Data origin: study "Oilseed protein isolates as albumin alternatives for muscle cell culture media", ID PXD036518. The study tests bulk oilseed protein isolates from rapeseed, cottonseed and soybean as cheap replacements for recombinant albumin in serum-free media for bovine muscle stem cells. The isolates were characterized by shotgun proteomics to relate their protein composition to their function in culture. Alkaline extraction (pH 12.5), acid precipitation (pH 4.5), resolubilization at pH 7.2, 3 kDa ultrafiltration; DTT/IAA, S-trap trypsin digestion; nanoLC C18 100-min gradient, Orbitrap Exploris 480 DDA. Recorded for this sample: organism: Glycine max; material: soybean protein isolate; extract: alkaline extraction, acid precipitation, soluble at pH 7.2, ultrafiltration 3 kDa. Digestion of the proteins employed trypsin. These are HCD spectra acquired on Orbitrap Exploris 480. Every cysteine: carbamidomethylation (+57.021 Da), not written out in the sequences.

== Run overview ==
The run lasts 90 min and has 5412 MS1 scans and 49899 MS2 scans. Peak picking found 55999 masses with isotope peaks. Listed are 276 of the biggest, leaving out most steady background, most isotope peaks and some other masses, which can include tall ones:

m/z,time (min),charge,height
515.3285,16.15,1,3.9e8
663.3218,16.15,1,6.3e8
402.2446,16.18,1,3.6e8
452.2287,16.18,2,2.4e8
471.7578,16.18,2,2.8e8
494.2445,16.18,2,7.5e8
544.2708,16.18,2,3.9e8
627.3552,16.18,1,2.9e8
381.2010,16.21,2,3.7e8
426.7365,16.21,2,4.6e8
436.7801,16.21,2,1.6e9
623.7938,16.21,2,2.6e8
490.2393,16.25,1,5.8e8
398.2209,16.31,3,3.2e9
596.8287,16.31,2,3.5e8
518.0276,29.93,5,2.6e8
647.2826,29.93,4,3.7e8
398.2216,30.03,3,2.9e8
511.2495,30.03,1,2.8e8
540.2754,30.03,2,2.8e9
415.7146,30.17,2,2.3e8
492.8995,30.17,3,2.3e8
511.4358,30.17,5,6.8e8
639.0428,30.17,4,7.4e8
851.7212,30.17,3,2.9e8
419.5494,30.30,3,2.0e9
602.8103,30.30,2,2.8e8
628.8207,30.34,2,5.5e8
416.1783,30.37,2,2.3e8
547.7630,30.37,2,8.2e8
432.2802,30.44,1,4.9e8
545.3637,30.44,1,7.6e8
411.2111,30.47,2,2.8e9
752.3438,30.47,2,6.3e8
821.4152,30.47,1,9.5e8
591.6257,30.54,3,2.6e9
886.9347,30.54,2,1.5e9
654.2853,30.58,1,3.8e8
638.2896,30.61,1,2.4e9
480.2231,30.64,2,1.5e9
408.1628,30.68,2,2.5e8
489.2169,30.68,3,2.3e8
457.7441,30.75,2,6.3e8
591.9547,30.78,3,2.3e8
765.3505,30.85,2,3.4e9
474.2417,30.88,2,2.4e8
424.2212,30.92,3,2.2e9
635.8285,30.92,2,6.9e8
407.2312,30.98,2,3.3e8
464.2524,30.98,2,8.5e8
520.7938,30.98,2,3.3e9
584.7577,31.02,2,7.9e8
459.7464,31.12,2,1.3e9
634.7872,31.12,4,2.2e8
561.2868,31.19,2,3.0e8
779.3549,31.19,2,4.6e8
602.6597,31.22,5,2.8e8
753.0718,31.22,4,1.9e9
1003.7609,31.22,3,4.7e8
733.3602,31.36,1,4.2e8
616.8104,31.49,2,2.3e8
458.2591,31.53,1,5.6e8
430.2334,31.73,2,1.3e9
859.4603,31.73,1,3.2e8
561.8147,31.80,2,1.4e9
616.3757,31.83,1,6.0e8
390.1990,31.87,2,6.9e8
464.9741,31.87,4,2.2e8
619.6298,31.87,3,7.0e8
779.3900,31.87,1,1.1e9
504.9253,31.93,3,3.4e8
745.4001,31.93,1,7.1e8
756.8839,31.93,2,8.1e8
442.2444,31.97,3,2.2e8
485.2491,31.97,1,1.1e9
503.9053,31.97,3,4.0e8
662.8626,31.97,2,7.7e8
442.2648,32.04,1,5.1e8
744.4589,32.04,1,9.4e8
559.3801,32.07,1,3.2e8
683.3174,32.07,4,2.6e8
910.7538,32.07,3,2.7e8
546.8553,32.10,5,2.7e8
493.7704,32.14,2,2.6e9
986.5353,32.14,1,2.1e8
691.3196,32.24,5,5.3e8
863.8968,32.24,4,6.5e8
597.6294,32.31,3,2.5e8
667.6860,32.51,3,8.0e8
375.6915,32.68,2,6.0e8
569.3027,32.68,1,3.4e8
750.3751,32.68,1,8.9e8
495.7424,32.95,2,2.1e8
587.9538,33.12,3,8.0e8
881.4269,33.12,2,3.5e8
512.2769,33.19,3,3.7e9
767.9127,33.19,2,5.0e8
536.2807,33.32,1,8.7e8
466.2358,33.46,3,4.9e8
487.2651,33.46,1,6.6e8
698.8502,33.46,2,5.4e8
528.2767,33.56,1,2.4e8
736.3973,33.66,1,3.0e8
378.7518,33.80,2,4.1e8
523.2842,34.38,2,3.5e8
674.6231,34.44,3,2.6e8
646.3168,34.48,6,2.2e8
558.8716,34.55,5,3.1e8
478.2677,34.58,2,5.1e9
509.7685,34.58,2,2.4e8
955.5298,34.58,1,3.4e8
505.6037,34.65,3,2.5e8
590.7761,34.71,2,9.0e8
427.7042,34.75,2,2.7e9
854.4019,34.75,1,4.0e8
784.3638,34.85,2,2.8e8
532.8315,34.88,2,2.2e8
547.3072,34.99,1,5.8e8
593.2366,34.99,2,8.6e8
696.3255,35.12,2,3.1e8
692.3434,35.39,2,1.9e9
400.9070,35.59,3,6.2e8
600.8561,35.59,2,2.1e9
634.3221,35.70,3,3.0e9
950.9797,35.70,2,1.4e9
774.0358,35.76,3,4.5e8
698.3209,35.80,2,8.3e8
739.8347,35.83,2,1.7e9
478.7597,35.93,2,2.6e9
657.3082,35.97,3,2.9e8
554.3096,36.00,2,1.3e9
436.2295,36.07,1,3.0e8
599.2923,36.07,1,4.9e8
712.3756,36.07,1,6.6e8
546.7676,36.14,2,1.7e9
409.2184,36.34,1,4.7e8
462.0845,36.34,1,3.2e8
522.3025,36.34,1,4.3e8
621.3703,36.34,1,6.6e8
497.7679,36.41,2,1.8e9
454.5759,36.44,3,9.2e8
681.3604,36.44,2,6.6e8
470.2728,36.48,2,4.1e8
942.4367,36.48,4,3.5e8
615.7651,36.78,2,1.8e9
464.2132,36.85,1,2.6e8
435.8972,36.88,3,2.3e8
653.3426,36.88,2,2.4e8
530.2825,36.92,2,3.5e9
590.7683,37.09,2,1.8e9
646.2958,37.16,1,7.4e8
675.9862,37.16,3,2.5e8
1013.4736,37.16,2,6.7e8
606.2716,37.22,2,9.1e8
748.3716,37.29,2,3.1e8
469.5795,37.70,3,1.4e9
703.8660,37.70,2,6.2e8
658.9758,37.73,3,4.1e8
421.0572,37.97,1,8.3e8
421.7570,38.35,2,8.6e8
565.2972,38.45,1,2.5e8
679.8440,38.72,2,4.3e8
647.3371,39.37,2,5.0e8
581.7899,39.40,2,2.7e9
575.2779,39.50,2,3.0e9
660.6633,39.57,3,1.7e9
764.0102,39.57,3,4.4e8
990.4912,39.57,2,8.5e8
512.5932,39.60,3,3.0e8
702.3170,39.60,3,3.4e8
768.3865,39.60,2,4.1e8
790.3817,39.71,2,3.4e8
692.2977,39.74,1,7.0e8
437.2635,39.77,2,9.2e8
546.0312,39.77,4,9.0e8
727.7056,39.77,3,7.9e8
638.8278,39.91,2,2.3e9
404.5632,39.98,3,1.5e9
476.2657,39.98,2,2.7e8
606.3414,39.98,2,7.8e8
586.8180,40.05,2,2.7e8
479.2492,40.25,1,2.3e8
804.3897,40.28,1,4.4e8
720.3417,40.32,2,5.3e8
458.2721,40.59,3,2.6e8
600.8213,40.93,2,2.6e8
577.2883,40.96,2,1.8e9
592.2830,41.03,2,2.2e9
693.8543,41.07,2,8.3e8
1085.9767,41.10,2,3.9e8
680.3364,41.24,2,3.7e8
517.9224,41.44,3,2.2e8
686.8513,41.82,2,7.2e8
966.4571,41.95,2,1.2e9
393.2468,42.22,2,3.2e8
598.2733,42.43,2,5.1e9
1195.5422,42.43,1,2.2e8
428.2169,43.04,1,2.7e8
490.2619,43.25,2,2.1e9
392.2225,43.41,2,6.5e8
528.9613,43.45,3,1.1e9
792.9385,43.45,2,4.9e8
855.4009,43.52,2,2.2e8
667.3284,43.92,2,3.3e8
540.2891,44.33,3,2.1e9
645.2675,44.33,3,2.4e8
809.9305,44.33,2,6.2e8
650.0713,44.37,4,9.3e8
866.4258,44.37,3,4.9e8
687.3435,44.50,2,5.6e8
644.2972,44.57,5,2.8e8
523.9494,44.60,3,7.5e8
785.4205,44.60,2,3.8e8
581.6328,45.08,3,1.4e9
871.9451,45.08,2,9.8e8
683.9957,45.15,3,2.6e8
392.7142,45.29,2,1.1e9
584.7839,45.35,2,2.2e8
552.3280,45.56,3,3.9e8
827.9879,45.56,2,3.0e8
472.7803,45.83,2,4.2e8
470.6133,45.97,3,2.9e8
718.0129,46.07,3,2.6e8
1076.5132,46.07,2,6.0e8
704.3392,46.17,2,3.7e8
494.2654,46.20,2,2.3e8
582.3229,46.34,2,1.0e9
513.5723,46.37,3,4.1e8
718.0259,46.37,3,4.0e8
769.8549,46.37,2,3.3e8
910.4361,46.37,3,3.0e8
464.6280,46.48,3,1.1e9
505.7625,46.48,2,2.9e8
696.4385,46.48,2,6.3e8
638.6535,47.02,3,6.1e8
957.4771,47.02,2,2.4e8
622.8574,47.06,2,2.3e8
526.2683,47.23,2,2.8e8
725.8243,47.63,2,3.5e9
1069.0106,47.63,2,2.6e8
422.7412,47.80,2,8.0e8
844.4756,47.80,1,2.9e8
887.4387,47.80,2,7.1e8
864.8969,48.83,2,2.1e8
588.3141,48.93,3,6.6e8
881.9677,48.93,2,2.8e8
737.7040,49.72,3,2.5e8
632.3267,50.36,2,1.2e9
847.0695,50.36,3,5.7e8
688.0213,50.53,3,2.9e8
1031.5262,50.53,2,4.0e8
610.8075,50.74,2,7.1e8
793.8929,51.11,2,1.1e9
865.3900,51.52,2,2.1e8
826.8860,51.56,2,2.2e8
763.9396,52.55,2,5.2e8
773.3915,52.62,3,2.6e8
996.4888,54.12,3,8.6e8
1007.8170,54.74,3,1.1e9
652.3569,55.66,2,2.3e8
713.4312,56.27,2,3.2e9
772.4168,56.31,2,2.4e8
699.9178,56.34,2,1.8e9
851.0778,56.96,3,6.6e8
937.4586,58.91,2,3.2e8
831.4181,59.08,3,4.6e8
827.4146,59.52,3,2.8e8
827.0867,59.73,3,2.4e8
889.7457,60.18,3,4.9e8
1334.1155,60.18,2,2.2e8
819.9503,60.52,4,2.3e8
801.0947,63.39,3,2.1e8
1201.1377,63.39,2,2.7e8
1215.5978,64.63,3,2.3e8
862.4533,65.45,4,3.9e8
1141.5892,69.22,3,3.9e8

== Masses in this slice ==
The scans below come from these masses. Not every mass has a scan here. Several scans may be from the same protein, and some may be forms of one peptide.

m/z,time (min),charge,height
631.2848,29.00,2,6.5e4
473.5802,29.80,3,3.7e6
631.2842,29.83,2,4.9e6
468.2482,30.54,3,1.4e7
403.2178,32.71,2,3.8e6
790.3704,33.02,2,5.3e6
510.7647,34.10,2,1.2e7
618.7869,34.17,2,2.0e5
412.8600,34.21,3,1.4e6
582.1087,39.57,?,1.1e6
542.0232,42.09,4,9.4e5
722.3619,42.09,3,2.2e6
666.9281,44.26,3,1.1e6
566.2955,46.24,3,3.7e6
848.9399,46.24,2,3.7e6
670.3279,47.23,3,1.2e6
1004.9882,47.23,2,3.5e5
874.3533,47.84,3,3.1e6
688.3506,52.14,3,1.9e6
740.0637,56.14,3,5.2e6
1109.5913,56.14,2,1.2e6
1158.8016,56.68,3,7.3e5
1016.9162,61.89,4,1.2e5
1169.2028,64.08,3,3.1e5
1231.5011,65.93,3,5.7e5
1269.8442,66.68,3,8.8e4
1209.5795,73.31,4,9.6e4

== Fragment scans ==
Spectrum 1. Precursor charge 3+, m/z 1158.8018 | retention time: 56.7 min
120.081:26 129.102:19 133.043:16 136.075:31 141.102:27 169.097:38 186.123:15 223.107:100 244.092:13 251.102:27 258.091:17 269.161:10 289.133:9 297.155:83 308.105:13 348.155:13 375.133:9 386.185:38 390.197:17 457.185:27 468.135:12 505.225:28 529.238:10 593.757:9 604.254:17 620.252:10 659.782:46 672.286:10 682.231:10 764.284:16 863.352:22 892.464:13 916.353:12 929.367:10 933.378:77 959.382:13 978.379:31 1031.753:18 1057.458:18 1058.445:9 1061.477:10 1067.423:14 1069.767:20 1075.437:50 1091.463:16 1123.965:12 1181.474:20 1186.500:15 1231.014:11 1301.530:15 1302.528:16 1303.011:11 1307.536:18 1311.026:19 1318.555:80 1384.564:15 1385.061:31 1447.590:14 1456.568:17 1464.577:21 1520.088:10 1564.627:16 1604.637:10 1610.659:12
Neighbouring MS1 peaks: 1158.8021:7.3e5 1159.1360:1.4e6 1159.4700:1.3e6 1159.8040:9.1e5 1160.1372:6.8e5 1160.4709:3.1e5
Proposed peptides:
1) SYPAQCFCVDITDFCYEPCKPSEDDKEN [0.99]
From: Bowman-Birk type proteinase inhibitor (P01055)
What each peak is: 390.197 (y3), 505.225 (y4), 620.252 (y5), 933.378 (y8), 1061.477 (y9), 1318.555 (y11), 659.782 (y11 2+), 1447.590 (y12), 1610.659 (y13), 959.382 (y15 2+), 1067.423 (y17 2+), 1123.965 (y18 2+), 1181.474 (y19 2+), 1231.014 (y20 2+), 1311.026 (y21 2+), 1384.564 (y22 2+), 1464.577 (y23 2+), 1075.437 (y26 3+), 251.102 (b2), 348.155 (b3), 244.092 (y2-H2O), 916.353 (y8-NH3), 1301.530 (y11-NH3), 1520.088 (y24-NH3 2+), 529.238 (b5-H2O), 223.107 (a2), 141.102 (PA-CO internal), 169.097 (PA internal), 258.091 (PC internal), 289.133 (CK internal), 297.155 (PAQ internal), 308.105 (CF internal), 375.133 (CVD internal), 386.185 (PCK internal), 457.185 (PAQC internal), 468.135 (CFC internal), 604.254 (PAQCF internal), 672.286 (PSEDDK internal), 764.284 (PAQCFC internal), 120.081 (imm(F)), 133.043 (imm(C(cam))), 136.075 (imm(Y)), 1302.528 (y11-NH3 M+1), 1385.061 (y22 2+ M+1)

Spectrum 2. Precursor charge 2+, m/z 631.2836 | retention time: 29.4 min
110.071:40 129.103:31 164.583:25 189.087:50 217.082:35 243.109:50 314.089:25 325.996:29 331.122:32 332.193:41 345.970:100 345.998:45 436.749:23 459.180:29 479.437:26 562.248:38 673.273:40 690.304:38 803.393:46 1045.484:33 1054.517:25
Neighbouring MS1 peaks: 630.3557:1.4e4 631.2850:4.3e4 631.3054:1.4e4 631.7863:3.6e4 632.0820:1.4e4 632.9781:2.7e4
Proposed peptides:
1) SENQIQDN[Deamidated]GQK [0.98]
From: Seed biotin-containing protein SBP65 (GLYMA_06G283900, A0A0R0JWF4)
What each peak is: 332.193 (y3), 562.248 (y5), 690.304 (y6), 803.393 (y7), 1045.484 (y9), 217.082 (b2), 331.122 (b3), 459.180 (b4), 129.103 (y1-H2O), 673.273 (y6-NH3), 189.087 (a2), 243.109 (NQ internal)

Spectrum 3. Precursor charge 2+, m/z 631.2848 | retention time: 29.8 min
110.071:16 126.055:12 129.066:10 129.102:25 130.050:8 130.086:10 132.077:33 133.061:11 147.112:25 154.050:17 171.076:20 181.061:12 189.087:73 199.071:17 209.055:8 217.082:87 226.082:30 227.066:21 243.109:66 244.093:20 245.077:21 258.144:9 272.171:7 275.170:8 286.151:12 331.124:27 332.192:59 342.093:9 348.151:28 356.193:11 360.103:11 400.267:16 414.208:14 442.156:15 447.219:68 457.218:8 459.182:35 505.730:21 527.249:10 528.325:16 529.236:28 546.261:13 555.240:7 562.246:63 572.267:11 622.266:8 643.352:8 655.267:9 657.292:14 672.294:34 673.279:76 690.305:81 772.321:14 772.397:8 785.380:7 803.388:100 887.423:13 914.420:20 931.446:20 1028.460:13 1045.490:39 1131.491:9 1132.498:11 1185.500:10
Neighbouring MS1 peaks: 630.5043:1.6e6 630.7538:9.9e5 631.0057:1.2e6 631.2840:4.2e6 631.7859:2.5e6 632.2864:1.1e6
The same precursor as scan 2 and at about the same time. Recurring here: scan 2's b2, b3, b4, y3, y5, y6, y7 and y9.
Proposed peptides:
1) SENQIQDN[Deamidated]GQK [0.99]
From: Seed biotin-containing protein SBP65 (GLYMA_06G283900, A0A0R0JWF4)
What each peak is: 147.112 (y1), 275.170 (y2), 332.192 (y3), 447.219 (y4), 562.246 (y5), 690.305 (y6), 803.388 (y7), 931.446 (y8), 1045.490 (y9), 217.082 (b2), 331.124 (b3), 459.182 (b4), 572.267 (b5), 129.102 (y1-H2O), 130.086 (y1-NH3), 258.144 (y2-NH3), 672.294 (y6-H2O), 673.279 (y6-NH3), 785.380 (y7-H2O), 914.420 (y8-NH3), 457.218 (y8-H2O 2+), 1028.460 (y9-NH3), 199.071 (b2-H2O), 442.156 (b4-NH3), 555.240 (b5-NH3), 189.087 (a2), 226.082 (EN-H2O internal), 243.109 (NQ internal), 244.093 (EN internal), 356.193 (NQI internal)

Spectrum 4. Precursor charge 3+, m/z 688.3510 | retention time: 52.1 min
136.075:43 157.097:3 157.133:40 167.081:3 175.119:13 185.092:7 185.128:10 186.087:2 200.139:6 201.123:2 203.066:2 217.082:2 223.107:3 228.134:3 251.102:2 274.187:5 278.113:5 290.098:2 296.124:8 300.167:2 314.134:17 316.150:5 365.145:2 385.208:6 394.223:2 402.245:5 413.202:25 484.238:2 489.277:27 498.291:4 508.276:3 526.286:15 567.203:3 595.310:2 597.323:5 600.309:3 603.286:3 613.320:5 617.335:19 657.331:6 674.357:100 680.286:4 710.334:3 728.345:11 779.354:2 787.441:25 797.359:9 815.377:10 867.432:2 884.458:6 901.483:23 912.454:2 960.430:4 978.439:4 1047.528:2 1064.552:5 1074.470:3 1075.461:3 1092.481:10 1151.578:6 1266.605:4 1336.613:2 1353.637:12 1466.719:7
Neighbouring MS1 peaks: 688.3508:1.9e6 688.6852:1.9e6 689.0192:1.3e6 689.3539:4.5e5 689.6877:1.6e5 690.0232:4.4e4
Proposed peptides: no confident match

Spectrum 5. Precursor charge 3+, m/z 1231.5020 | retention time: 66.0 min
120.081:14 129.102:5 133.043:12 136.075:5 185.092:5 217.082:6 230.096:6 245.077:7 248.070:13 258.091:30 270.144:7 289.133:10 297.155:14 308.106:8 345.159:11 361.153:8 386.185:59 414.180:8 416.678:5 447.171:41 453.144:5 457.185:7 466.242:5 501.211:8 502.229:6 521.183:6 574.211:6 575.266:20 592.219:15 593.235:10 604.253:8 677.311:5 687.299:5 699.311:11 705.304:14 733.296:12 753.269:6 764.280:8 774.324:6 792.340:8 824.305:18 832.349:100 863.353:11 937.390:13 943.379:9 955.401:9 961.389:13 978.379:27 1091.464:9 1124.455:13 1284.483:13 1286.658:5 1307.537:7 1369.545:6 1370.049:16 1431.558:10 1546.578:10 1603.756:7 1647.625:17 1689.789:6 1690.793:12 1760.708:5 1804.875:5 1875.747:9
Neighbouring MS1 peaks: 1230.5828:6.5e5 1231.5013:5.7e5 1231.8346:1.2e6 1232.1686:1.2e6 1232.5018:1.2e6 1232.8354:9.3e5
Proposed peptides:
1) SCICALSYPAQCFCVDITDFCYEPCKPSED [0.99]
From: Bowman-Birk type proteinase inhibitor (P01055)
What each peak is: 447.171 (y4), 575.266 (y5), 832.349 (y7), 416.678 (y7 2+), 961.389 (y8), 1124.455 (y9), 1284.483 (y10), 1431.558 (y11), 1546.578 (y12), 1647.625 (y13), 1760.708 (y14), 1875.747 (y15), 1369.545 (y22 2+), 248.070 (b2), 361.153 (b3), 521.183 (b4), 592.219 (b5), 705.304 (b6), 792.340 (b7), 955.401 (b8), 245.077 (y2-H2O), 943.379 (y8-H2O), 574.211 (b5-H2O), 687.299 (b6-H2O), 774.324 (b7-H2O), 937.390 (b8-H2O), 677.311 (a6), 185.092 (PS internal), 217.082 (TD internal), 230.096 (PC-CO internal), 258.091 (PC internal), 289.133 (CK internal), 297.155 (PAQ internal), 308.106 (CF internal), 345.159 (ICA internal), 386.185 (PCK internal), 453.144 (CYE internal), 457.185 (PAQC internal), 604.253 (PAQCF internal), 699.311 (PCKPSE internal), 764.280 (PAQCFC internal), 120.081 (imm(F)), 133.043 (imm(C(cam))), 136.075 (imm(Y)), 1370.049 (y22 2+ M+1)

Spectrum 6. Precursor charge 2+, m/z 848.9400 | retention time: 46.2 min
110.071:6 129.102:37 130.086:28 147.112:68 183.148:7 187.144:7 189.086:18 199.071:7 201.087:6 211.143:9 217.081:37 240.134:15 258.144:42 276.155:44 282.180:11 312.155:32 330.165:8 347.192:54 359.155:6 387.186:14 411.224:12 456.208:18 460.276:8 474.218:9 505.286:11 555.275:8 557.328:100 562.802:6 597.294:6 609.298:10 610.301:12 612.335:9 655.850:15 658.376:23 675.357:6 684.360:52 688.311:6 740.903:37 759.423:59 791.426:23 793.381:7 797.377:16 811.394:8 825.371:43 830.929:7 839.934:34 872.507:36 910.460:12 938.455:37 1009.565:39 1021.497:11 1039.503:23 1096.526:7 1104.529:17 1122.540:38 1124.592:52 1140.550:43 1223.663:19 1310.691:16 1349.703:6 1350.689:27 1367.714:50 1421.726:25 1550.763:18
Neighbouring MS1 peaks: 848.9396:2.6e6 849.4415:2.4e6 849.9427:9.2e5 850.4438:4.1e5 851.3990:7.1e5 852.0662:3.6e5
Proposed peptides:
1) DTIGSVDHITTPLAEK [0.99]
From: Seed biotin-containing protein SBP65 (GLYMA_06G283900, A0A0R0JWF4)
What each peak is: 147.112 (y1), 276.155 (y2), 347.192 (y3), 460.276 (y4), 557.328 (y5), 658.376 (y6), 759.423 (y7), 872.507 (y8), 1009.565 (y9), 505.286 (y9 2+), 1124.592 (y10), 562.802 (y10 2+), 1223.663 (y11), 612.335 (y11 2+), 1310.691 (y12), 655.850 (y12 2+), 1367.714 (y13), 684.360 (y13 2+), 740.903 (y14 2+), 791.426 (y15 2+), 217.081 (b2), 330.165 (b3), 387.186 (b4), 474.218 (b5), 688.311 (b7), 825.371 (b8), 938.455 (b9), 1039.503 (b10), 1140.550 (b11), 1350.689 (b13), 1421.726 (b14), 1550.763 (b15), 129.102 (y1-H2O), 130.086 (y1-NH3), 258.144 (y2-H2O), 1349.703 (y13-H2O), 675.357 (y13-H2O 2+), 199.071 (b2-H2O), 312.155 (b3-H2O), 456.208 (b5-H2O), 555.275 (b6-H2O), 1021.497 (b10-H2O), 1122.540 (b11-H2O), 610.301 (b12-H2O 2+), 189.086 (a2), 797.377 (a8), 910.460 (a9), 839.934 (prec-H2O 2+), 183.148 (PL-CO internal), 201.087 (AE internal), 211.143 (PL internal), 282.180 (PLA internal), 359.155 (GSVD internal), 411.224 (PLAE internal), 110.071 (imm(H))

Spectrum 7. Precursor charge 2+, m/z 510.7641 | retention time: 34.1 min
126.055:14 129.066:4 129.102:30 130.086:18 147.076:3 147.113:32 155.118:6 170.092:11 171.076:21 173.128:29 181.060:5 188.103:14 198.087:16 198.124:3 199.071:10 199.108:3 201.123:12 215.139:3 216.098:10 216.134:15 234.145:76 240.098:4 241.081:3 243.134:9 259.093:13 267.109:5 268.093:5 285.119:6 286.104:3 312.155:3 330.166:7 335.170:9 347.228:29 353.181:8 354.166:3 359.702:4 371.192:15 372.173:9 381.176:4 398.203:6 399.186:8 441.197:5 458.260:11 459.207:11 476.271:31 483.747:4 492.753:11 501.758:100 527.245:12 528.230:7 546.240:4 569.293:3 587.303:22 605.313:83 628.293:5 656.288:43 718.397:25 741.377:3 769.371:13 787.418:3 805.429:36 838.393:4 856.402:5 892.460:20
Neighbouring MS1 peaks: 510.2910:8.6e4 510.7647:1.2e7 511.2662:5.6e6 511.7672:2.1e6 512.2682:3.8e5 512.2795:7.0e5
Proposed peptides:
1) QSSLEEISK [0.99]
From: Seed biotin-containing protein SBP65 (GLYMA_06G283900, A0A0R0JWF4)
What each peak is: 147.113 (y1), 234.145 (y2), 347.228 (y3), 476.271 (y4), 605.313 (y5), 718.397 (y6), 359.702 (y6 2+), 805.429 (y7), 892.460 (y8), 216.098 (b2), 129.102 (y1-H2O), 130.086 (y1-NH3), 216.134 (y2-H2O), 458.260 (y4-H2O), 587.303 (y5-H2O), 787.418 (y7-H2O), 198.087 (b2-H2O), 199.071 (b2-NH3), 285.119 (b3-H2O), 286.104 (b3-NH3), 398.203 (b4-H2O), 399.186 (b4-NH3), 527.245 (b5-H2O), 528.230 (b5-NH3), 656.288 (b6-H2O), 769.371 (b7-H2O), 856.402 (b8-H2O), 188.103 (a2), 501.758 (prec-H2O 2+), 173.128 (SL-CO internal), 201.123 (SL internal), 215.139 (LE-CO internal), 241.081 (EE-H2O internal), 243.134 (LE internal), 259.093 (EE internal), 312.155 (SLE-H2O internal), 330.166 (SLE internal), 354.166 (LEE-H2O internal), 372.173 (LEE internal), 459.207 (SLEE internal)

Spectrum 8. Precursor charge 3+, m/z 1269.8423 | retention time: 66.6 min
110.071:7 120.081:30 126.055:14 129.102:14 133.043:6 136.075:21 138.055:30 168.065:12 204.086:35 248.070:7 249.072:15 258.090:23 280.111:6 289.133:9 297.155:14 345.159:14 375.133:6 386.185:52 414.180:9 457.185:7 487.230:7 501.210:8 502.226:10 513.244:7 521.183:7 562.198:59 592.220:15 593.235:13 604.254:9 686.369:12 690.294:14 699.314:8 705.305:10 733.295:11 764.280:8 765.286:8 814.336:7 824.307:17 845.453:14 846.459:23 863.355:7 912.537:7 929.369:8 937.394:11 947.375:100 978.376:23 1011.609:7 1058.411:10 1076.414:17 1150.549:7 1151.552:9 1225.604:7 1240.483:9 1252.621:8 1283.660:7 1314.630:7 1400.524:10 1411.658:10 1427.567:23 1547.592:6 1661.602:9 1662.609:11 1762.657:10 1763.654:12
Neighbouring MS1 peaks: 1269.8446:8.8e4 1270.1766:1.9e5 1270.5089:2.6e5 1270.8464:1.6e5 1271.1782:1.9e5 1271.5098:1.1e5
Relative to scan 5, this peptide measures about 115.02 Da heavier. The peaks in common include scan 5's b2, b4, b5 and b6. Moved by the same mass: that scan's y4 to 562.198 (y5 here), y5 to 690.294 (y6 here), y7 to 947.375 (y8 here), y8 to 1076.414 (y9 here), y12 to 1661.602 (y13 here).
Proposed peptides:
1) SCICALSYPAQCFCVDITDFCYEPCKPSEDD [0.90]
From: Bowman-Birk type proteinase inhibitor (P01055)
What each peak is: 249.072 (y2), 562.198 (y5), 690.294 (y6), 947.375 (y8), 1076.414 (y9), 1661.602 (y13), 1762.657 (y14), 248.070 (b2), 521.183 (b4), 592.220 (b5), 705.305 (b6), 929.369 (y8-H2O), 1058.411 (y9-H2O), 765.286 (y12-NH3 2+), 937.394 (b8-H2O), 297.155 (PAQ internal), 345.159 (ICA internal), 375.133 (CVD internal), 386.185 (PCK internal), 457.185 (PAQC internal), 604.254 (PAQCF internal), 699.314 (PCKPSE internal), 764.280 (PAQCFC internal), 120.081 (imm(F)), 133.043 (imm(C(cam))), 136.075 (imm(Y)), 1662.609 (y13 M+1), 1763.654 (y14 M+1)

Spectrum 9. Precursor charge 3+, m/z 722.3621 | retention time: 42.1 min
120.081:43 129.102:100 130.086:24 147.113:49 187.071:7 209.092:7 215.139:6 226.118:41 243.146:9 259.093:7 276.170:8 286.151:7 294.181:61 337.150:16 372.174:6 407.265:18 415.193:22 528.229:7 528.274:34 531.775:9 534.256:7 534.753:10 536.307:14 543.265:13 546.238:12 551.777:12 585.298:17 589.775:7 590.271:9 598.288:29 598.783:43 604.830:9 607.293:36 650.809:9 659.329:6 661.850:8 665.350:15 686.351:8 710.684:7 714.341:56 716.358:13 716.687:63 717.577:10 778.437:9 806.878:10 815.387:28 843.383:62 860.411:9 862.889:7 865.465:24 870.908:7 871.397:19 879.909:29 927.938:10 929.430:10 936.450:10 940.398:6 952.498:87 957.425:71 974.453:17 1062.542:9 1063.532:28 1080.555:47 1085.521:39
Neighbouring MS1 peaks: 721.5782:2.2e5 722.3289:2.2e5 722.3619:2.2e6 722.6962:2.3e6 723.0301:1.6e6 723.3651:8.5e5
Proposed peptides:
1) REEIGEENKQSSLEEIFK [0.99]
From: Seed biotin-containing protein SBP65 (GLYMA_06G283900, A0A0R0JWF4)
What each peak is: 147.113 (y1), 294.181 (y2), 407.265 (y3), 536.307 (y4), 665.350 (y5), 778.437 (y6), 865.465 (y7), 952.498 (y8), 1080.555 (y9), 604.830 (y10 2+), 661.850 (y11 2+), 286.151 (b2), 415.193 (b3), 528.274 (b4), 585.298 (b5), 714.341 (b6), 843.383 (b7), 957.425 (b8), 1085.521 (b9), 543.265 (b9 2+), 607.293 (b10 2+), 650.809 (b11 2+), 815.387 (b14 2+), 879.909 (b15 2+), 936.450 (b16 2+), 129.102 (y1-H2O), 130.086 (y1-NH3), 276.170 (y2-H2O), 1062.542 (y9-H2O), 1063.532 (y9-NH3), 531.775 (y9-H2O 2+), 940.398 (b8-NH3), 534.256 (b9-H2O 2+), 534.753 (b9-NH3 2+), 598.288 (b10-H2O 2+), 598.783 (b10-NH3 2+), 806.878 (b14-NH3 2+), 870.908 (b15-H2O 2+), 871.397 (b15-NH3 2+), 927.938 (b16-NH3 2+), 929.430 (a8), 716.358 (prec-H2O 3+), 716.687 (prec-NH3 3+), 187.071 (GE internal), 243.146 (NK internal), 259.093 (EE internal), 372.174 (EEI internal), 120.081 (imm(F))

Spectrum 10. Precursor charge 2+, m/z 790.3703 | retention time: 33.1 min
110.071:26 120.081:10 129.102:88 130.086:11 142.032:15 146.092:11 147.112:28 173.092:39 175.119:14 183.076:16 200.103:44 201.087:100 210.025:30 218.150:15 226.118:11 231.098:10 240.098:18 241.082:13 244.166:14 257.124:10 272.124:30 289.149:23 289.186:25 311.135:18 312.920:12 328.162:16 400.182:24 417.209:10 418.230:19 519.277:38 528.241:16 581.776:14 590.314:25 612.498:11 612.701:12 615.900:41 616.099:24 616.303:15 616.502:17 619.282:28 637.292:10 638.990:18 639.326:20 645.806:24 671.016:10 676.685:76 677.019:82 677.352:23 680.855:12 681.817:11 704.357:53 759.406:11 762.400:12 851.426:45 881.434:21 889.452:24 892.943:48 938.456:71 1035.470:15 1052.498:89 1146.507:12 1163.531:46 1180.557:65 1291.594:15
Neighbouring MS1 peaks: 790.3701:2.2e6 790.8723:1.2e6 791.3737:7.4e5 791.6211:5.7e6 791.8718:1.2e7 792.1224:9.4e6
Proposed peptides:
1) AEAQQNSFNATEAAK [0.99]
From: Seed biotin-containing protein SBP65 (GLYMA_06G283900, A0A0R0JWF4)
What each peak is: 147.112 (y1), 218.150 (y2), 289.186 (y3), 418.230 (y4), 519.277 (y5), 590.314 (y6), 704.357 (y7), 851.426 (y8), 938.456 (y9), 1052.498 (y10), 1180.557 (y11), 201.087 (b2), 272.124 (b3), 400.182 (b4), 528.241 (b5), 129.102 (y1-H2O), 130.086 (y1-NH3), 417.209 (y8-H2O 2+), 1035.470 (y10-NH3), 1163.531 (y11-NH3), 581.776 (y11-H2O 2+), 1291.594 (y12-NH3), 645.806 (y12-H2O 2+), 681.817 (y13-NH3 2+), 183.076 (b2-H2O), 173.092 (a2), 200.103 (AQ internal), 231.098 (TE internal), 257.124 (QQ internal), 328.162 (AQQ internal), 120.081 (imm(F))

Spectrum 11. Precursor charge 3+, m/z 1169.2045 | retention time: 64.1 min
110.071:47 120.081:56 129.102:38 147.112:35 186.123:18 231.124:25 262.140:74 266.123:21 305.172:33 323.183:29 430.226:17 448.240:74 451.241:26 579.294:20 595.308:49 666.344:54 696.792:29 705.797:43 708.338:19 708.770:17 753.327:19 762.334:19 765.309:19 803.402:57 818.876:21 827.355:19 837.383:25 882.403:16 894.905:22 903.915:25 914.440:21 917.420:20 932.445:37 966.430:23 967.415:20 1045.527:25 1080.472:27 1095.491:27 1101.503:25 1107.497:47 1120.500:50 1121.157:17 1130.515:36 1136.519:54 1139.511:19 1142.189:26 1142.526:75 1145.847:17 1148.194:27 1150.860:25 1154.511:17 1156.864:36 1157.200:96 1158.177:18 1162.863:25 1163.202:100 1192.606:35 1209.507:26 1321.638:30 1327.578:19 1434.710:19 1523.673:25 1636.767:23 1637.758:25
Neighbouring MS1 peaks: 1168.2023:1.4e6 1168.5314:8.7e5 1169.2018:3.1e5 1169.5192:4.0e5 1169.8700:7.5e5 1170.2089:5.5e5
Proposed peptides:
1) SGMTPASFEGCYLTFNDGKPFLSCELFDSVK via the M+1 peak [0.25]
2) TENLIEDHGEDNFAIVFAAM[Oxidation]GVNMETAQFFK via the M+1 peak [0.10]
3) TENLIEDHGEDNFAIVFAAMGVNM[Oxidation]ETAQFFK via the M+1 peak [0.10]
What each peak is under the best match: 147.112 (y1), 448.240 (y4), 595.308 (y5), 1154.511 (b21 2+), 129.102 (y1-H2O), 430.226 (y4-H2O), 1162.863 (prec-H2O 3+), 1163.202 (prec-NH3 3+), 120.081 (imm(F))

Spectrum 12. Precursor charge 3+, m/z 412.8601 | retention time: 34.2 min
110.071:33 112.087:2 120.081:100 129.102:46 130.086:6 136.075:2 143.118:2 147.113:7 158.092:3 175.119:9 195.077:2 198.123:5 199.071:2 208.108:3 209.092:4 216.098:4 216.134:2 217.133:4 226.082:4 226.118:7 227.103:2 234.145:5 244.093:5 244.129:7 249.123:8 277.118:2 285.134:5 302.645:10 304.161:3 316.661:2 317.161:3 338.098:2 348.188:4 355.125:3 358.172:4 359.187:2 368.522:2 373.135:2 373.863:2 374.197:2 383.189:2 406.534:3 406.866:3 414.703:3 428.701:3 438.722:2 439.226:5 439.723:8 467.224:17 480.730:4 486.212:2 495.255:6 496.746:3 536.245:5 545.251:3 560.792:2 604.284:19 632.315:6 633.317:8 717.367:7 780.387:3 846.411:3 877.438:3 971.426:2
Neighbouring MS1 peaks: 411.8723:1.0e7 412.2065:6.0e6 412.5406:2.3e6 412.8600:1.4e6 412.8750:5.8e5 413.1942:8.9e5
Proposed peptides:
1) FENELHYER [0.99]
From: Uncharacterized protein (LOC100812072, A0A0R0J324)
What each peak is: 175.119 (y1), 304.161 (y2), 467.224 (y3), 604.284 (y4), 302.645 (y4 2+), 717.367 (y5), 359.187 (y5 2+), 846.411 (y6), 480.730 (y7 2+), 545.251 (y8 2+), 277.118 (b2), 158.092 (y1-NH3), 414.703 (y6-H2O 2+), 536.245 (y8-H2O 2+), 249.123 (a2), 216.098 (EN-CO internal), 226.082 (EN-H2O internal), 244.093 (EN internal), 355.125 (ENE-H2O internal), 373.135 (ENE internal), 110.071 (imm(H)), 112.087 (imm(R-NH3)), 120.081 (imm(F)), 136.075 (imm(Y))

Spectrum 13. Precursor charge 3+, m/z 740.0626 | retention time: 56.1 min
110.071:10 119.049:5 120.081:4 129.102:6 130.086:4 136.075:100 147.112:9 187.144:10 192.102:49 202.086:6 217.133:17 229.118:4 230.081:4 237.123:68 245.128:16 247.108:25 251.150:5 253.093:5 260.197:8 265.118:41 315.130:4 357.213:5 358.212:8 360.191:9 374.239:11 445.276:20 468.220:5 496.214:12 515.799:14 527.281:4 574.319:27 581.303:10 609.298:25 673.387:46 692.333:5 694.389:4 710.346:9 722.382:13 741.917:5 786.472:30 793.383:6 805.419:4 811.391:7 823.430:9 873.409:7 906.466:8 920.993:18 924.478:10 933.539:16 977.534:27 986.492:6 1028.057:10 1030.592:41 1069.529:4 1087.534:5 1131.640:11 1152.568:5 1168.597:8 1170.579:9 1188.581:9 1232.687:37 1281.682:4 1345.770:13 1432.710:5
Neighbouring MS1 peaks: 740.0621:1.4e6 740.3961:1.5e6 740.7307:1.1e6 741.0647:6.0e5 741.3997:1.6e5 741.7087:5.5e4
Proposed peptides:
1) YTIGSVDHITTPFIVEANLK [0.99]
From: Seed biotin-containing protein SBP65 (GLYMA_06G283900, A0A0R0JWF4)
What each peak is: 147.112 (y1), 260.197 (y2), 374.239 (y3), 445.276 (y4), 574.319 (y5), 673.387 (y6), 786.472 (y7), 933.539 (y8), 1030.592 (y9), 515.799 (y9 2+), 1131.640 (y10), 1232.687 (y11), 1345.770 (y12), 741.917 (y13 2+), 920.993 (y17 2+), 977.534 (y18 2+), 1028.057 (y19 2+), 265.118 (b2), 873.409 (b8), 986.492 (b9), 1087.534 (b10), 1188.581 (b11), 1432.710 (b13), 129.102 (y1-H2O), 130.086 (y1-NH3), 357.213 (y3-NH3), 247.108 (b2-H2O), 360.191 (b3-H2O), 1069.529 (b10-H2O), 1170.579 (b11-H2O), 237.123 (a2), 217.133 (PF-CO internal), 229.118 (VE internal), 245.128 (PF internal), 251.150 (HI internal), 253.093 (DH internal), 315.130 (EAN internal), 358.212 (PFI internal), 110.071 (imm(H)), 120.081 (imm(F)), 136.075 (imm(Y))

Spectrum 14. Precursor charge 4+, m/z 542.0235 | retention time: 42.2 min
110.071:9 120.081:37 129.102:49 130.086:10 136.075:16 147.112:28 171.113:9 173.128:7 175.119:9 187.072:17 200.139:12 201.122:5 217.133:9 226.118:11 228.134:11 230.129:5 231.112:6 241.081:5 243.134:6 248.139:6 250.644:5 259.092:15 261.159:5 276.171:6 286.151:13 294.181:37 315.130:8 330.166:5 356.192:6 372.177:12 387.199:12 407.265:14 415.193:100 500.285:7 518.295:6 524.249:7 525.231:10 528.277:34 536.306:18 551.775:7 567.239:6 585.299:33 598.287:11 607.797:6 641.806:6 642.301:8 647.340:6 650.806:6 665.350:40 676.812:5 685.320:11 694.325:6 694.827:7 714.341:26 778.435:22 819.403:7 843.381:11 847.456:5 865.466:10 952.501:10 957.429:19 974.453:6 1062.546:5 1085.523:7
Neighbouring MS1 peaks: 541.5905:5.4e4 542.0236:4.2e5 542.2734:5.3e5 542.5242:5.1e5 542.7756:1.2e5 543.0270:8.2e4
The same neutral mass as scan 9, at another charge and at about the same time. Shared peaks include scan 9's y1, y2, y3, y4, y5, y6, y7 and y8.
Proposed peptides:
1) REEIGEENKQSSLEEIFK [0.99]
From: Seed biotin-containing protein SBP65 (GLYMA_06G283900, A0A0R0JWF4)
What each peak is: 147.112 (y1), 294.181 (y2), 407.265 (y3), 536.306 (y4), 665.350 (y5), 778.435 (y6), 865.466 (y7), 952.501 (y8), 819.403 (y14 2+), 286.151 (b2), 415.193 (b3), 528.277 (b4), 585.299 (b5), 714.341 (b6), 843.381 (b7), 957.429 (b8), 1085.523 (b9), 650.806 (b11 2+), 694.325 (b12 2+), 129.102 (y1-H2O), 130.086 (y1-NH3), 276.171 (y2-H2O), 518.295 (y4-H2O), 647.340 (y5-H2O), 847.456 (y7-H2O), 1062.546 (y9-H2O), 598.287 (b10-H2O 2+), 641.806 (b11-H2O 2+), 642.301 (b11-NH3 2+), 685.320 (b12-H2O 2+), 387.199 (a3), 500.285 (a4), 171.113 (IG internal), 173.128 (SL-CO internal), 187.072 (GE internal), 201.122 (SL internal), 241.081 (EE-H2O internal), 243.134 (EI internal), 259.092 (EE internal), 261.159 (IF internal), 330.166 (SLE internal), 372.177 (EEI internal), 120.081 (imm(F)), 694.827 (b12 2+ M+1)

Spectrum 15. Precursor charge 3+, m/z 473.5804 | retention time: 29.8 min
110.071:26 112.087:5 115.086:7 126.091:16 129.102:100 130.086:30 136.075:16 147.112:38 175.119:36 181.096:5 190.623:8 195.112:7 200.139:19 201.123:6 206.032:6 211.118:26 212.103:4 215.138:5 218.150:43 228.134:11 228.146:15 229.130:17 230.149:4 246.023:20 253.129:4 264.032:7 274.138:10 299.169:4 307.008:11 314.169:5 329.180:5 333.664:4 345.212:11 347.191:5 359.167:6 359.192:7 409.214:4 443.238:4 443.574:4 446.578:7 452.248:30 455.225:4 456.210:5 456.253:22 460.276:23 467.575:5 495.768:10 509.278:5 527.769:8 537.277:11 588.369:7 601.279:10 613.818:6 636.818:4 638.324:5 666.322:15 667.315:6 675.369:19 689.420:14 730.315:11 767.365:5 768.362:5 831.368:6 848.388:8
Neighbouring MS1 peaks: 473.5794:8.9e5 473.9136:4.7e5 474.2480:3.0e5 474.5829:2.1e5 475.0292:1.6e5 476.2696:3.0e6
Proposed peptides:
1) ARPM[Oxidation]EETKLEAK [0.99]
From: Seed biotin-containing protein SBP65 (GLYMA_06G283900, A0A0R0JWF4)
What each peak is: 147.112 (y1), 218.150 (y2), 347.191 (y3), 460.276 (y4), 588.369 (y5), 689.420 (y6), 345.212 (y6 2+), 228.146 (b2), 601.279 (b5), 730.315 (b6), 831.368 (b7), 636.818 (b11 2+), 129.102 (y1-H2O), 130.086 (y1-NH3), 200.139 (y2-H2O), 201.123 (y2-NH3), 329.180 (y3-H2O), 211.118 (b2-NH3), 537.277 (b5-CH4SO), 666.322 (b6-CH4SO), 767.365 (b7-CH4SO), 527.769 (b9-H2O 2+), 452.248 (prec-CH4SO 3+), 467.575 (prec-H2O 3+), 314.169 (LEA internal), 359.192 (ETK internal), 112.087 (imm(R-NH3))

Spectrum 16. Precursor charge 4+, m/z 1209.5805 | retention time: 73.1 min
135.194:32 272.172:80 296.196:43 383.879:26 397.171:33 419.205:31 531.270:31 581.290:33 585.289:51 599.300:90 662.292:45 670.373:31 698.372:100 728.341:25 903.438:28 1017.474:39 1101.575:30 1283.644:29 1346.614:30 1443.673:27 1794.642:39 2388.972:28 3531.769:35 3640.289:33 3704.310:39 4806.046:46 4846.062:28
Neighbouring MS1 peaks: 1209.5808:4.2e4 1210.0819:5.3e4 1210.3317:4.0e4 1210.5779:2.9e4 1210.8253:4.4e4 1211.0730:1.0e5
Proposed peptides: no reliable match

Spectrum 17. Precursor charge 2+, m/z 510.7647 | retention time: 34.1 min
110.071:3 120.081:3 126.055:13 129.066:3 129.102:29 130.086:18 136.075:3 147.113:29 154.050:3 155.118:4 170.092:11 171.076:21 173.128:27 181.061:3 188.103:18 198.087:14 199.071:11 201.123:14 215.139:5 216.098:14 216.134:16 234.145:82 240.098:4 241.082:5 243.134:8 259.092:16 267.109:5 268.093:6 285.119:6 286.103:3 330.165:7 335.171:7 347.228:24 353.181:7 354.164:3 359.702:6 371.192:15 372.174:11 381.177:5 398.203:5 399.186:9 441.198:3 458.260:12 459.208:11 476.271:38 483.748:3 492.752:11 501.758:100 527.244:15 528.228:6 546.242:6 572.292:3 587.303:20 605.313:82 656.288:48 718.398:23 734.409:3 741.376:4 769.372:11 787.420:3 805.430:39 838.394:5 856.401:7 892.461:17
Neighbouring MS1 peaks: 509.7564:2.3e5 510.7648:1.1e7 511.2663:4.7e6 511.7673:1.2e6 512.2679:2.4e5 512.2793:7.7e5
Same precursor as scan 7 and at about the same time. The peaks in common include scan 7's y2, y3, y4, y5, y6, y6 2+, y7 and y8.
Proposed peptides:
1) QSSLEEISK [0.99]
From: Seed biotin-containing protein SBP65 (GLYMA_06G283900, A0A0R0JWF4)
What each peak is: 147.113 (y1), 234.145 (y2), 347.228 (y3), 476.271 (y4), 605.313 (y5), 718.398 (y6), 359.702 (y6 2+), 805.430 (y7), 892.461 (y8), 216.098 (b2), 129.102 (y1-H2O), 130.086 (y1-NH3), 216.134 (y2-H2O), 458.260 (y4-H2O), 587.303 (y5-H2O), 787.420 (y7-H2O), 198.087 (b2-H2O), 199.071 (b2-NH3), 285.119 (b3-H2O), 286.103 (b3-NH3), 398.203 (b4-H2O), 399.186 (b4-NH3), 527.244 (b5-H2O), 528.228 (b5-NH3), 656.288 (b6-H2O), 769.372 (b7-H2O), 856.401 (b8-H2O), 188.103 (a2), 501.758 (prec-H2O 2+), 173.128 (SL-CO internal), 201.123 (SL internal), 215.139 (LE-CO internal), 241.082 (EE-H2O internal), 243.134 (LE internal), 259.092 (EE internal), 330.165 (SLE internal), 354.164 (LEE-H2O internal), 372.174 (LEE internal), 459.208 (SLEE internal)

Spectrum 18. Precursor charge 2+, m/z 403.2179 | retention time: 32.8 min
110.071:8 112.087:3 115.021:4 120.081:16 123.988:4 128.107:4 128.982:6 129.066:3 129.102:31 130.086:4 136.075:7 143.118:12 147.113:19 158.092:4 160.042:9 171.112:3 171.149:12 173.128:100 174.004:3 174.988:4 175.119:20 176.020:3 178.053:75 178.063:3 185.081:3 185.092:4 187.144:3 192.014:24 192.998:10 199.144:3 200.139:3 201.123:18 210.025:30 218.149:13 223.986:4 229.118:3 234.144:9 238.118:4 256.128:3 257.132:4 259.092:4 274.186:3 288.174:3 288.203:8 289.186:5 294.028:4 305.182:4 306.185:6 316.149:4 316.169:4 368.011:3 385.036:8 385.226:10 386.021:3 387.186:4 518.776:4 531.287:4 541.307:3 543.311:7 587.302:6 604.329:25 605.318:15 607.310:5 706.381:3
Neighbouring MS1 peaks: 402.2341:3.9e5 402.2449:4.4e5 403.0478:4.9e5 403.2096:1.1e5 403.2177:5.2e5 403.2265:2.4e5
Proposed peptides: no confident match

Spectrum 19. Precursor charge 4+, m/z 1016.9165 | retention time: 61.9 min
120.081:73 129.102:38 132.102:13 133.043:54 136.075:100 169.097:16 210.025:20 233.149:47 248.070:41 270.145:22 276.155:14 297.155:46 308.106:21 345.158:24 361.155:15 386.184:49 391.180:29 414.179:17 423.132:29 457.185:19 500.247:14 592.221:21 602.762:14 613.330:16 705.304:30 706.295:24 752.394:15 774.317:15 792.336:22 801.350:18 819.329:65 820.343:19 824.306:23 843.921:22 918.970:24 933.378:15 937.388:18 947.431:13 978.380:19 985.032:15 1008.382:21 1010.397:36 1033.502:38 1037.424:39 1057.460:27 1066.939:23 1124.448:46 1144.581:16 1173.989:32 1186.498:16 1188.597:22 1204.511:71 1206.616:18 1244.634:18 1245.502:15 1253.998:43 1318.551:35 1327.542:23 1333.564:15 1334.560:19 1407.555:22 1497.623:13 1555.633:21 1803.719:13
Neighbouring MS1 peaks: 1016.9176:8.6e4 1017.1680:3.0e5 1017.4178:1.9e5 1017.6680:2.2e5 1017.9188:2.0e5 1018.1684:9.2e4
Against scan 8, this peptide measures about 257.13 Da heavier. The peaks in common include scan 8's b2, b5 and b6. Shifted by that mass: that scan's y5 to 819.329 (y7 here), y6 to 947.431 (y8 here), y8 to 1204.511 (y10 here), y9 to 1333.564 (y11 here).
Proposed peptides:
1) SCICALSYPAQCFCVDITDFCYEPCKPSEDDKE [0.99]
From: Bowman-Birk type proteinase inhibitor (P01055)
What each peak is: 276.155 (y2), 391.180 (y3), 819.329 (y7), 947.431 (y8), 1204.511 (y10), 602.762 (y10 2+), 1333.564 (y11), 1803.719 (y14), 1010.397 (y16 2+), 1066.939 (y17 2+), 1124.448 (y18 2+), 1173.989 (y19 2+), 1253.998 (y20 2+), 1327.542 (y21 2+), 1407.555 (y22 2+), 1555.633 (y25 2+), 1037.424 (y25 3+), 248.070 (b2), 361.155 (b3), 592.221 (b5), 705.304 (b6), 792.336 (b7), 1186.498 (y10-H2O), 1245.502 (y20-NH3 2+), 1318.551 (y21-H2O 2+), 774.317 (b7-H2O), 937.388 (b8-H2O), 169.097 (PA internal), 297.155 (PAQ internal), 308.106 (CF internal), 345.158 (ICA internal), 386.184 (PCK internal), 423.132 (DFC internal), 457.185 (PAQC internal), 120.081 (imm(F)), 133.043 (imm(C(cam))), 136.075 (imm(Y)), 1334.560 (y11 M+1)

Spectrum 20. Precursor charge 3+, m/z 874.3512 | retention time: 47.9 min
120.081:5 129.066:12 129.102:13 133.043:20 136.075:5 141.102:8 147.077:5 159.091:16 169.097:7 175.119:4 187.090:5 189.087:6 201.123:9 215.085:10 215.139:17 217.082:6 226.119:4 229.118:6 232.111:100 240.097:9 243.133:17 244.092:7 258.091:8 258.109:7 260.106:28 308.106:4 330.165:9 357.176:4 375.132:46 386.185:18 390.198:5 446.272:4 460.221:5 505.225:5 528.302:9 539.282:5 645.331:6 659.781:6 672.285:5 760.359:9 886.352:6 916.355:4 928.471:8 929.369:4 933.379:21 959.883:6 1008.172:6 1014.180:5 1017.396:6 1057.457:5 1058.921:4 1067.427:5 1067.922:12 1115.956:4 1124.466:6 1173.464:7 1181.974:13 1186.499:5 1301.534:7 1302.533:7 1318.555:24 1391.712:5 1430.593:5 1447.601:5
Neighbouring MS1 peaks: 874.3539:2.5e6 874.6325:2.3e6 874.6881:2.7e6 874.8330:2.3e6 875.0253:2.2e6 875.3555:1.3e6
Against scan 1, this peptide measures about 853.35 Da lighter. The peaks in common include that scan's y3, y4, y8, y11, y11 2+, y12 and y17 2+.
Proposed peptides:
1) CVDITDFCYEPCKPSEDDKEN [0.90]
From: Bowman-Birk type proteinase inhibitor (P01055)
What each peak is: 390.198 (y3), 505.225 (y4), 933.379 (y8), 1318.555 (y11), 659.781 (y11 2+), 1447.601 (y12), 1067.427 (y17 2+), 260.106 (b2), 375.132 (b3), 1058.921 (b17 2+), 244.092 (y2-H2O), 187.090 (y3-NH3 2+), 916.355 (y8-NH3), 1301.534 (y11-NH3), 133.043 (a1), 232.111 (a2), 189.087 (TD-CO internal), 201.123 (DI-CO internal), 215.139 (IT internal), 217.082 (TD internal), 229.118 (DI internal), 258.091 (PC internal), 308.106 (FC internal), 330.165 (DIT internal), 386.185 (PCK internal), 672.285 (PSEDDK internal), 120.081 (imm(F)), 136.075 (imm(Y)), 1302.533 (y11-NH3 M+1)

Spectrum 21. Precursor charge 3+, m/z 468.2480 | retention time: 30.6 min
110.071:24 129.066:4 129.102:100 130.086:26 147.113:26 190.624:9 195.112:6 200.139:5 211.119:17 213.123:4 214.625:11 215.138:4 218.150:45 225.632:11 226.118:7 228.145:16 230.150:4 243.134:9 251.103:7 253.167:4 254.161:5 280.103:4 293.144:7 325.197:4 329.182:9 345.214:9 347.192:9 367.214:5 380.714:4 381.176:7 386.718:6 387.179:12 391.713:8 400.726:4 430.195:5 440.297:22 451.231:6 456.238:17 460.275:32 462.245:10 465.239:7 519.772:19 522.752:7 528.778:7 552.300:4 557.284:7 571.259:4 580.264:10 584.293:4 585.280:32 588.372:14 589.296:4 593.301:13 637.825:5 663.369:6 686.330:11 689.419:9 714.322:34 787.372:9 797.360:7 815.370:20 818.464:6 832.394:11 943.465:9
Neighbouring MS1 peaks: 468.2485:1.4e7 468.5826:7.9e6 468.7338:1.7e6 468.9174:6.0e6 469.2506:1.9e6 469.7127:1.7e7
Against scan 15, this peptide measures about 16.00 Da lighter. Shared peaks include scan 15's b2, y1, y2, y3, y4, y5, y6 and y6 2+. Shifted by that mass: scan 15's b5 to 585.280, b6 to 714.322, b7 to 815.370.
Proposed peptides:
1) ARPMEETKLEAK [0.99]
From: Seed biotin-containing protein SBP65 (GLYMA_06G283900, A0A0R0JWF4)
What each peak is: 147.113 (y1), 218.150 (y2), 347.192 (y3), 460.275 (y4), 588.372 (y5), 689.419 (y6), 345.214 (y6 2+), 818.464 (y7), 228.145 (b2), 325.197 (b3), 456.238 (b4), 585.280 (b5), 293.144 (b5 2+), 714.322 (b6), 815.370 (b7), 943.465 (b8), 528.778 (b9 2+), 593.301 (b10 2+), 129.102 (y1-H2O), 130.086 (y1-NH3), 200.139 (y2-H2O), 329.182 (y3-H2O), 400.726 (y7-H2O 2+), 211.119 (b2-NH3), 797.360 (b7-H2O), 519.772 (b9-H2O 2+), 584.293 (b10-H2O 2+), 557.284 (a5), 686.330 (a6), 787.372 (a7), 462.245 (prec-H2O 3+), 215.138 (LE-CO internal), 230.150 (TK internal), 243.134 (LE internal), 254.161 (RP internal)

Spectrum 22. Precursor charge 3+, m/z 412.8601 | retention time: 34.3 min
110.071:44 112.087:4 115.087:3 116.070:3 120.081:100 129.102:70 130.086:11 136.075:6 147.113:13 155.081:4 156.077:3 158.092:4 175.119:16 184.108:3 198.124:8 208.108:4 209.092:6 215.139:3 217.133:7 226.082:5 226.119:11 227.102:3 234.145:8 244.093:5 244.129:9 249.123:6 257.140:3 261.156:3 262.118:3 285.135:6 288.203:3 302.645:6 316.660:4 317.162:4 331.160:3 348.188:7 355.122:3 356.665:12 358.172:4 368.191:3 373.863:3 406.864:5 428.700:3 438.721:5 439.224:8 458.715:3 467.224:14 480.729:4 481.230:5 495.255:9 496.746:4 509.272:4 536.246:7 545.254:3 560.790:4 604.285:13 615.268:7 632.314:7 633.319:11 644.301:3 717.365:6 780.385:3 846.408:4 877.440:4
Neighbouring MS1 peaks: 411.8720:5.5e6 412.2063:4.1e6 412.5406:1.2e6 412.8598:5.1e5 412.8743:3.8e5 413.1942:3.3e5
The same precursor as scan 12 and at about the same time. Recurring here: scan 12's y1, y3, y4, y4 2+, y5, y6, y7 2+ and y8 2+.
Proposed peptides:
1) FENELHYER [0.99]
From: Uncharacterized protein (LOC100812072, A0A0R0J324)
What each peak is: 175.119 (y1), 467.224 (y3), 604.285 (y4), 302.645 (y4 2+), 717.365 (y5), 846.408 (y6), 480.729 (y7 2+), 545.254 (y8 2+), 158.092 (y1-NH3), 536.246 (y8-H2O 2+), 249.123 (a2), 226.082 (EN-H2O internal), 244.093 (EN internal), 110.071 (imm(H)), 112.087 (imm(R-NH3)), 120.081 (imm(F)), 136.075 (imm(Y))

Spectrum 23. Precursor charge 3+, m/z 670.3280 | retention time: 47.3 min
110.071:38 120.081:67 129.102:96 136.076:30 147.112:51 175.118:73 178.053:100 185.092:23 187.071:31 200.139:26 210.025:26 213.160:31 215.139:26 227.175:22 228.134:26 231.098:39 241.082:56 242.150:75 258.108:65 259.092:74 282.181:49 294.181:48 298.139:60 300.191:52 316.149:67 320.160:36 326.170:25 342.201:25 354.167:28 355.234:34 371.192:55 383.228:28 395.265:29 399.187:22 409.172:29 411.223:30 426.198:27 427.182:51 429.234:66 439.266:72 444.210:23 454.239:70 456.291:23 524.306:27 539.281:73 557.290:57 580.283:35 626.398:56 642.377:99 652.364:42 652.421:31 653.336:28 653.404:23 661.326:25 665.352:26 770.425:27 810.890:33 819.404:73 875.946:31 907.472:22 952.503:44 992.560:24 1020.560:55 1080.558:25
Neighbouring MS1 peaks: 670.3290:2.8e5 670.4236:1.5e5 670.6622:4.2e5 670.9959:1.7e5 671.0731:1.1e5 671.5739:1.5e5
Against scan 9, the neutral mass is about 156.10 Da lighter. Recurring here: scan 9's y1, y2, y5, y8 and y9. Moved by the same mass: scan 9's b3 to 259.092 (b2 here).
Proposed peptides:
1) EEIGEENKQSSLEEIFK [0.90]
From: Seed biotin-containing protein SBP65 (GLYMA_06G283900, A0A0R0JWF4)
What each peak is: 147.112 (y1), 294.181 (y2), 665.352 (y5), 952.503 (y8), 1080.558 (y9), 819.404 (y14 2+), 875.946 (y15 2+), 259.092 (b2), 129.102 (y1-H2O), 653.336 (y11-NH3 2+), 810.890 (y14-NH3 2+), 241.082 (b2-H2O), 354.167 (b3-H2O), 231.098 (a2), 120.081 (imm(F))

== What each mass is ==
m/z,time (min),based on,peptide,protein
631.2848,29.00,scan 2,SENQIQDN[Deamidated]GQK,Seed biotin-containing protein SBP65 (A0A0R0JWF4)
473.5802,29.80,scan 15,ARPM[Oxidation]EETKLEAK,Seed biotin-containing protein SBP65 (A0A0R0JWF4)
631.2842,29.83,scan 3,SENQIQDN[Deamidated]GQK,Seed biotin-containing protein SBP65 (A0A0R0JWF4)
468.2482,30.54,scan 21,ARPMEETKLEAK,Seed biotin-containing protein SBP65 (A0A0R0JWF4)
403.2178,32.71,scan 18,not assigned,-
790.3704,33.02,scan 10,AEAQQNSFNATEAAK,Seed biotin-containing protein SBP65 (A0A0R0JWF4)
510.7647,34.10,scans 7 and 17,QSSLEEISK,Seed biotin-containing protein SBP65 (A0A0R0JWF4)
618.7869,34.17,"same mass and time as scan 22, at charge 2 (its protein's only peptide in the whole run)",FENELHYER,Uncharacterized protein (A0A0R0J324) (rests on one peptide)
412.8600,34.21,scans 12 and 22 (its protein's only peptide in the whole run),FENELHYER,Uncharacterized protein (A0A0R0J324) (rests on one peptide)
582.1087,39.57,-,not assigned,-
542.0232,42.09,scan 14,REEIGEENKQSSLEEIFK,Seed biotin-containing protein SBP65 (A0A0R0JWF4)
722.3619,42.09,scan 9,REEIGEENKQSSLEEIFK,Seed biotin-containing protein SBP65 (A0A0R0JWF4)
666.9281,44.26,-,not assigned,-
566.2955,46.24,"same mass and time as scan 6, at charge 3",DTIGSVDHITTPLAEK,Seed biotin-containing protein SBP65 (A0A0R0JWF4)
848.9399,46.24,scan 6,DTIGSVDHITTPLAEK,Seed biotin-containing protein SBP65 (A0A0R0JWF4)
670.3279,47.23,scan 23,EEIGEENKQSSLEEIFK,Seed biotin-containing protein SBP65 (A0A0R0JWF4)
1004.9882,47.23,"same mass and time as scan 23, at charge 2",EEIGEENKQSSLEEIFK,Seed biotin-containing protein SBP65 (A0A0R0JWF4)
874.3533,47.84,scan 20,CVDITDFCYEPCKPSEDDKEN,Bowman-Birk type proteinase inhibitor (P01055)
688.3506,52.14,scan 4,not assigned,-
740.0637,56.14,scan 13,YTIGSVDHITTPFIVEANLK,Seed biotin-containing protein SBP65 (A0A0R0JWF4)
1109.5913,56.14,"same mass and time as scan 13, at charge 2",YTIGSVDHITTPFIVEANLK,Seed biotin-containing protein SBP65 (A0A0R0JWF4)
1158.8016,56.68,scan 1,SYPAQCFCVDITDFCYEPCKPSEDDKEN,Bowman-Birk type proteinase inhibitor (P01055)
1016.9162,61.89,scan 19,SCICALSYPAQCFCVDITDFCYEPCKPSEDDKE,Bowman-Birk type proteinase inhibitor (P01055)
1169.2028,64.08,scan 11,SGMTPASFEGCYLTFNDGKPFLSCELFDSVK via the M+1 peak (only a guess),-
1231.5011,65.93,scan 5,SCICALSYPAQCFCVDITDFCYEPCKPSED,Bowman-Birk type proteinase inhibitor (P01055)
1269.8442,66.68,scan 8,SCICALSYPAQCFCVDITDFCYEPCKPSEDD,Bowman-Birk type proteinase inhibitor (P01055)
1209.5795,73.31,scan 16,not assigned,-

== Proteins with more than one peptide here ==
- Scans 1, 5, 8, 19 and 20: 5 peptides of Bowman-Birk type proteinase inhibitor (P01055). These scans cover residues 77-110 of its 110 residues.
- Scans 2, 3, 6, 7, 9, 10, 13, 14, 15, 17, 21 and 23: 8 peptides of Seed biotin-containing protein SBP65 (GLYMA_06G283900, A0A0R0JWF4). These scans cover residues 40-48, 151-162, 181-198, 331-345, 405-435 and 442-457 of its 772 residues.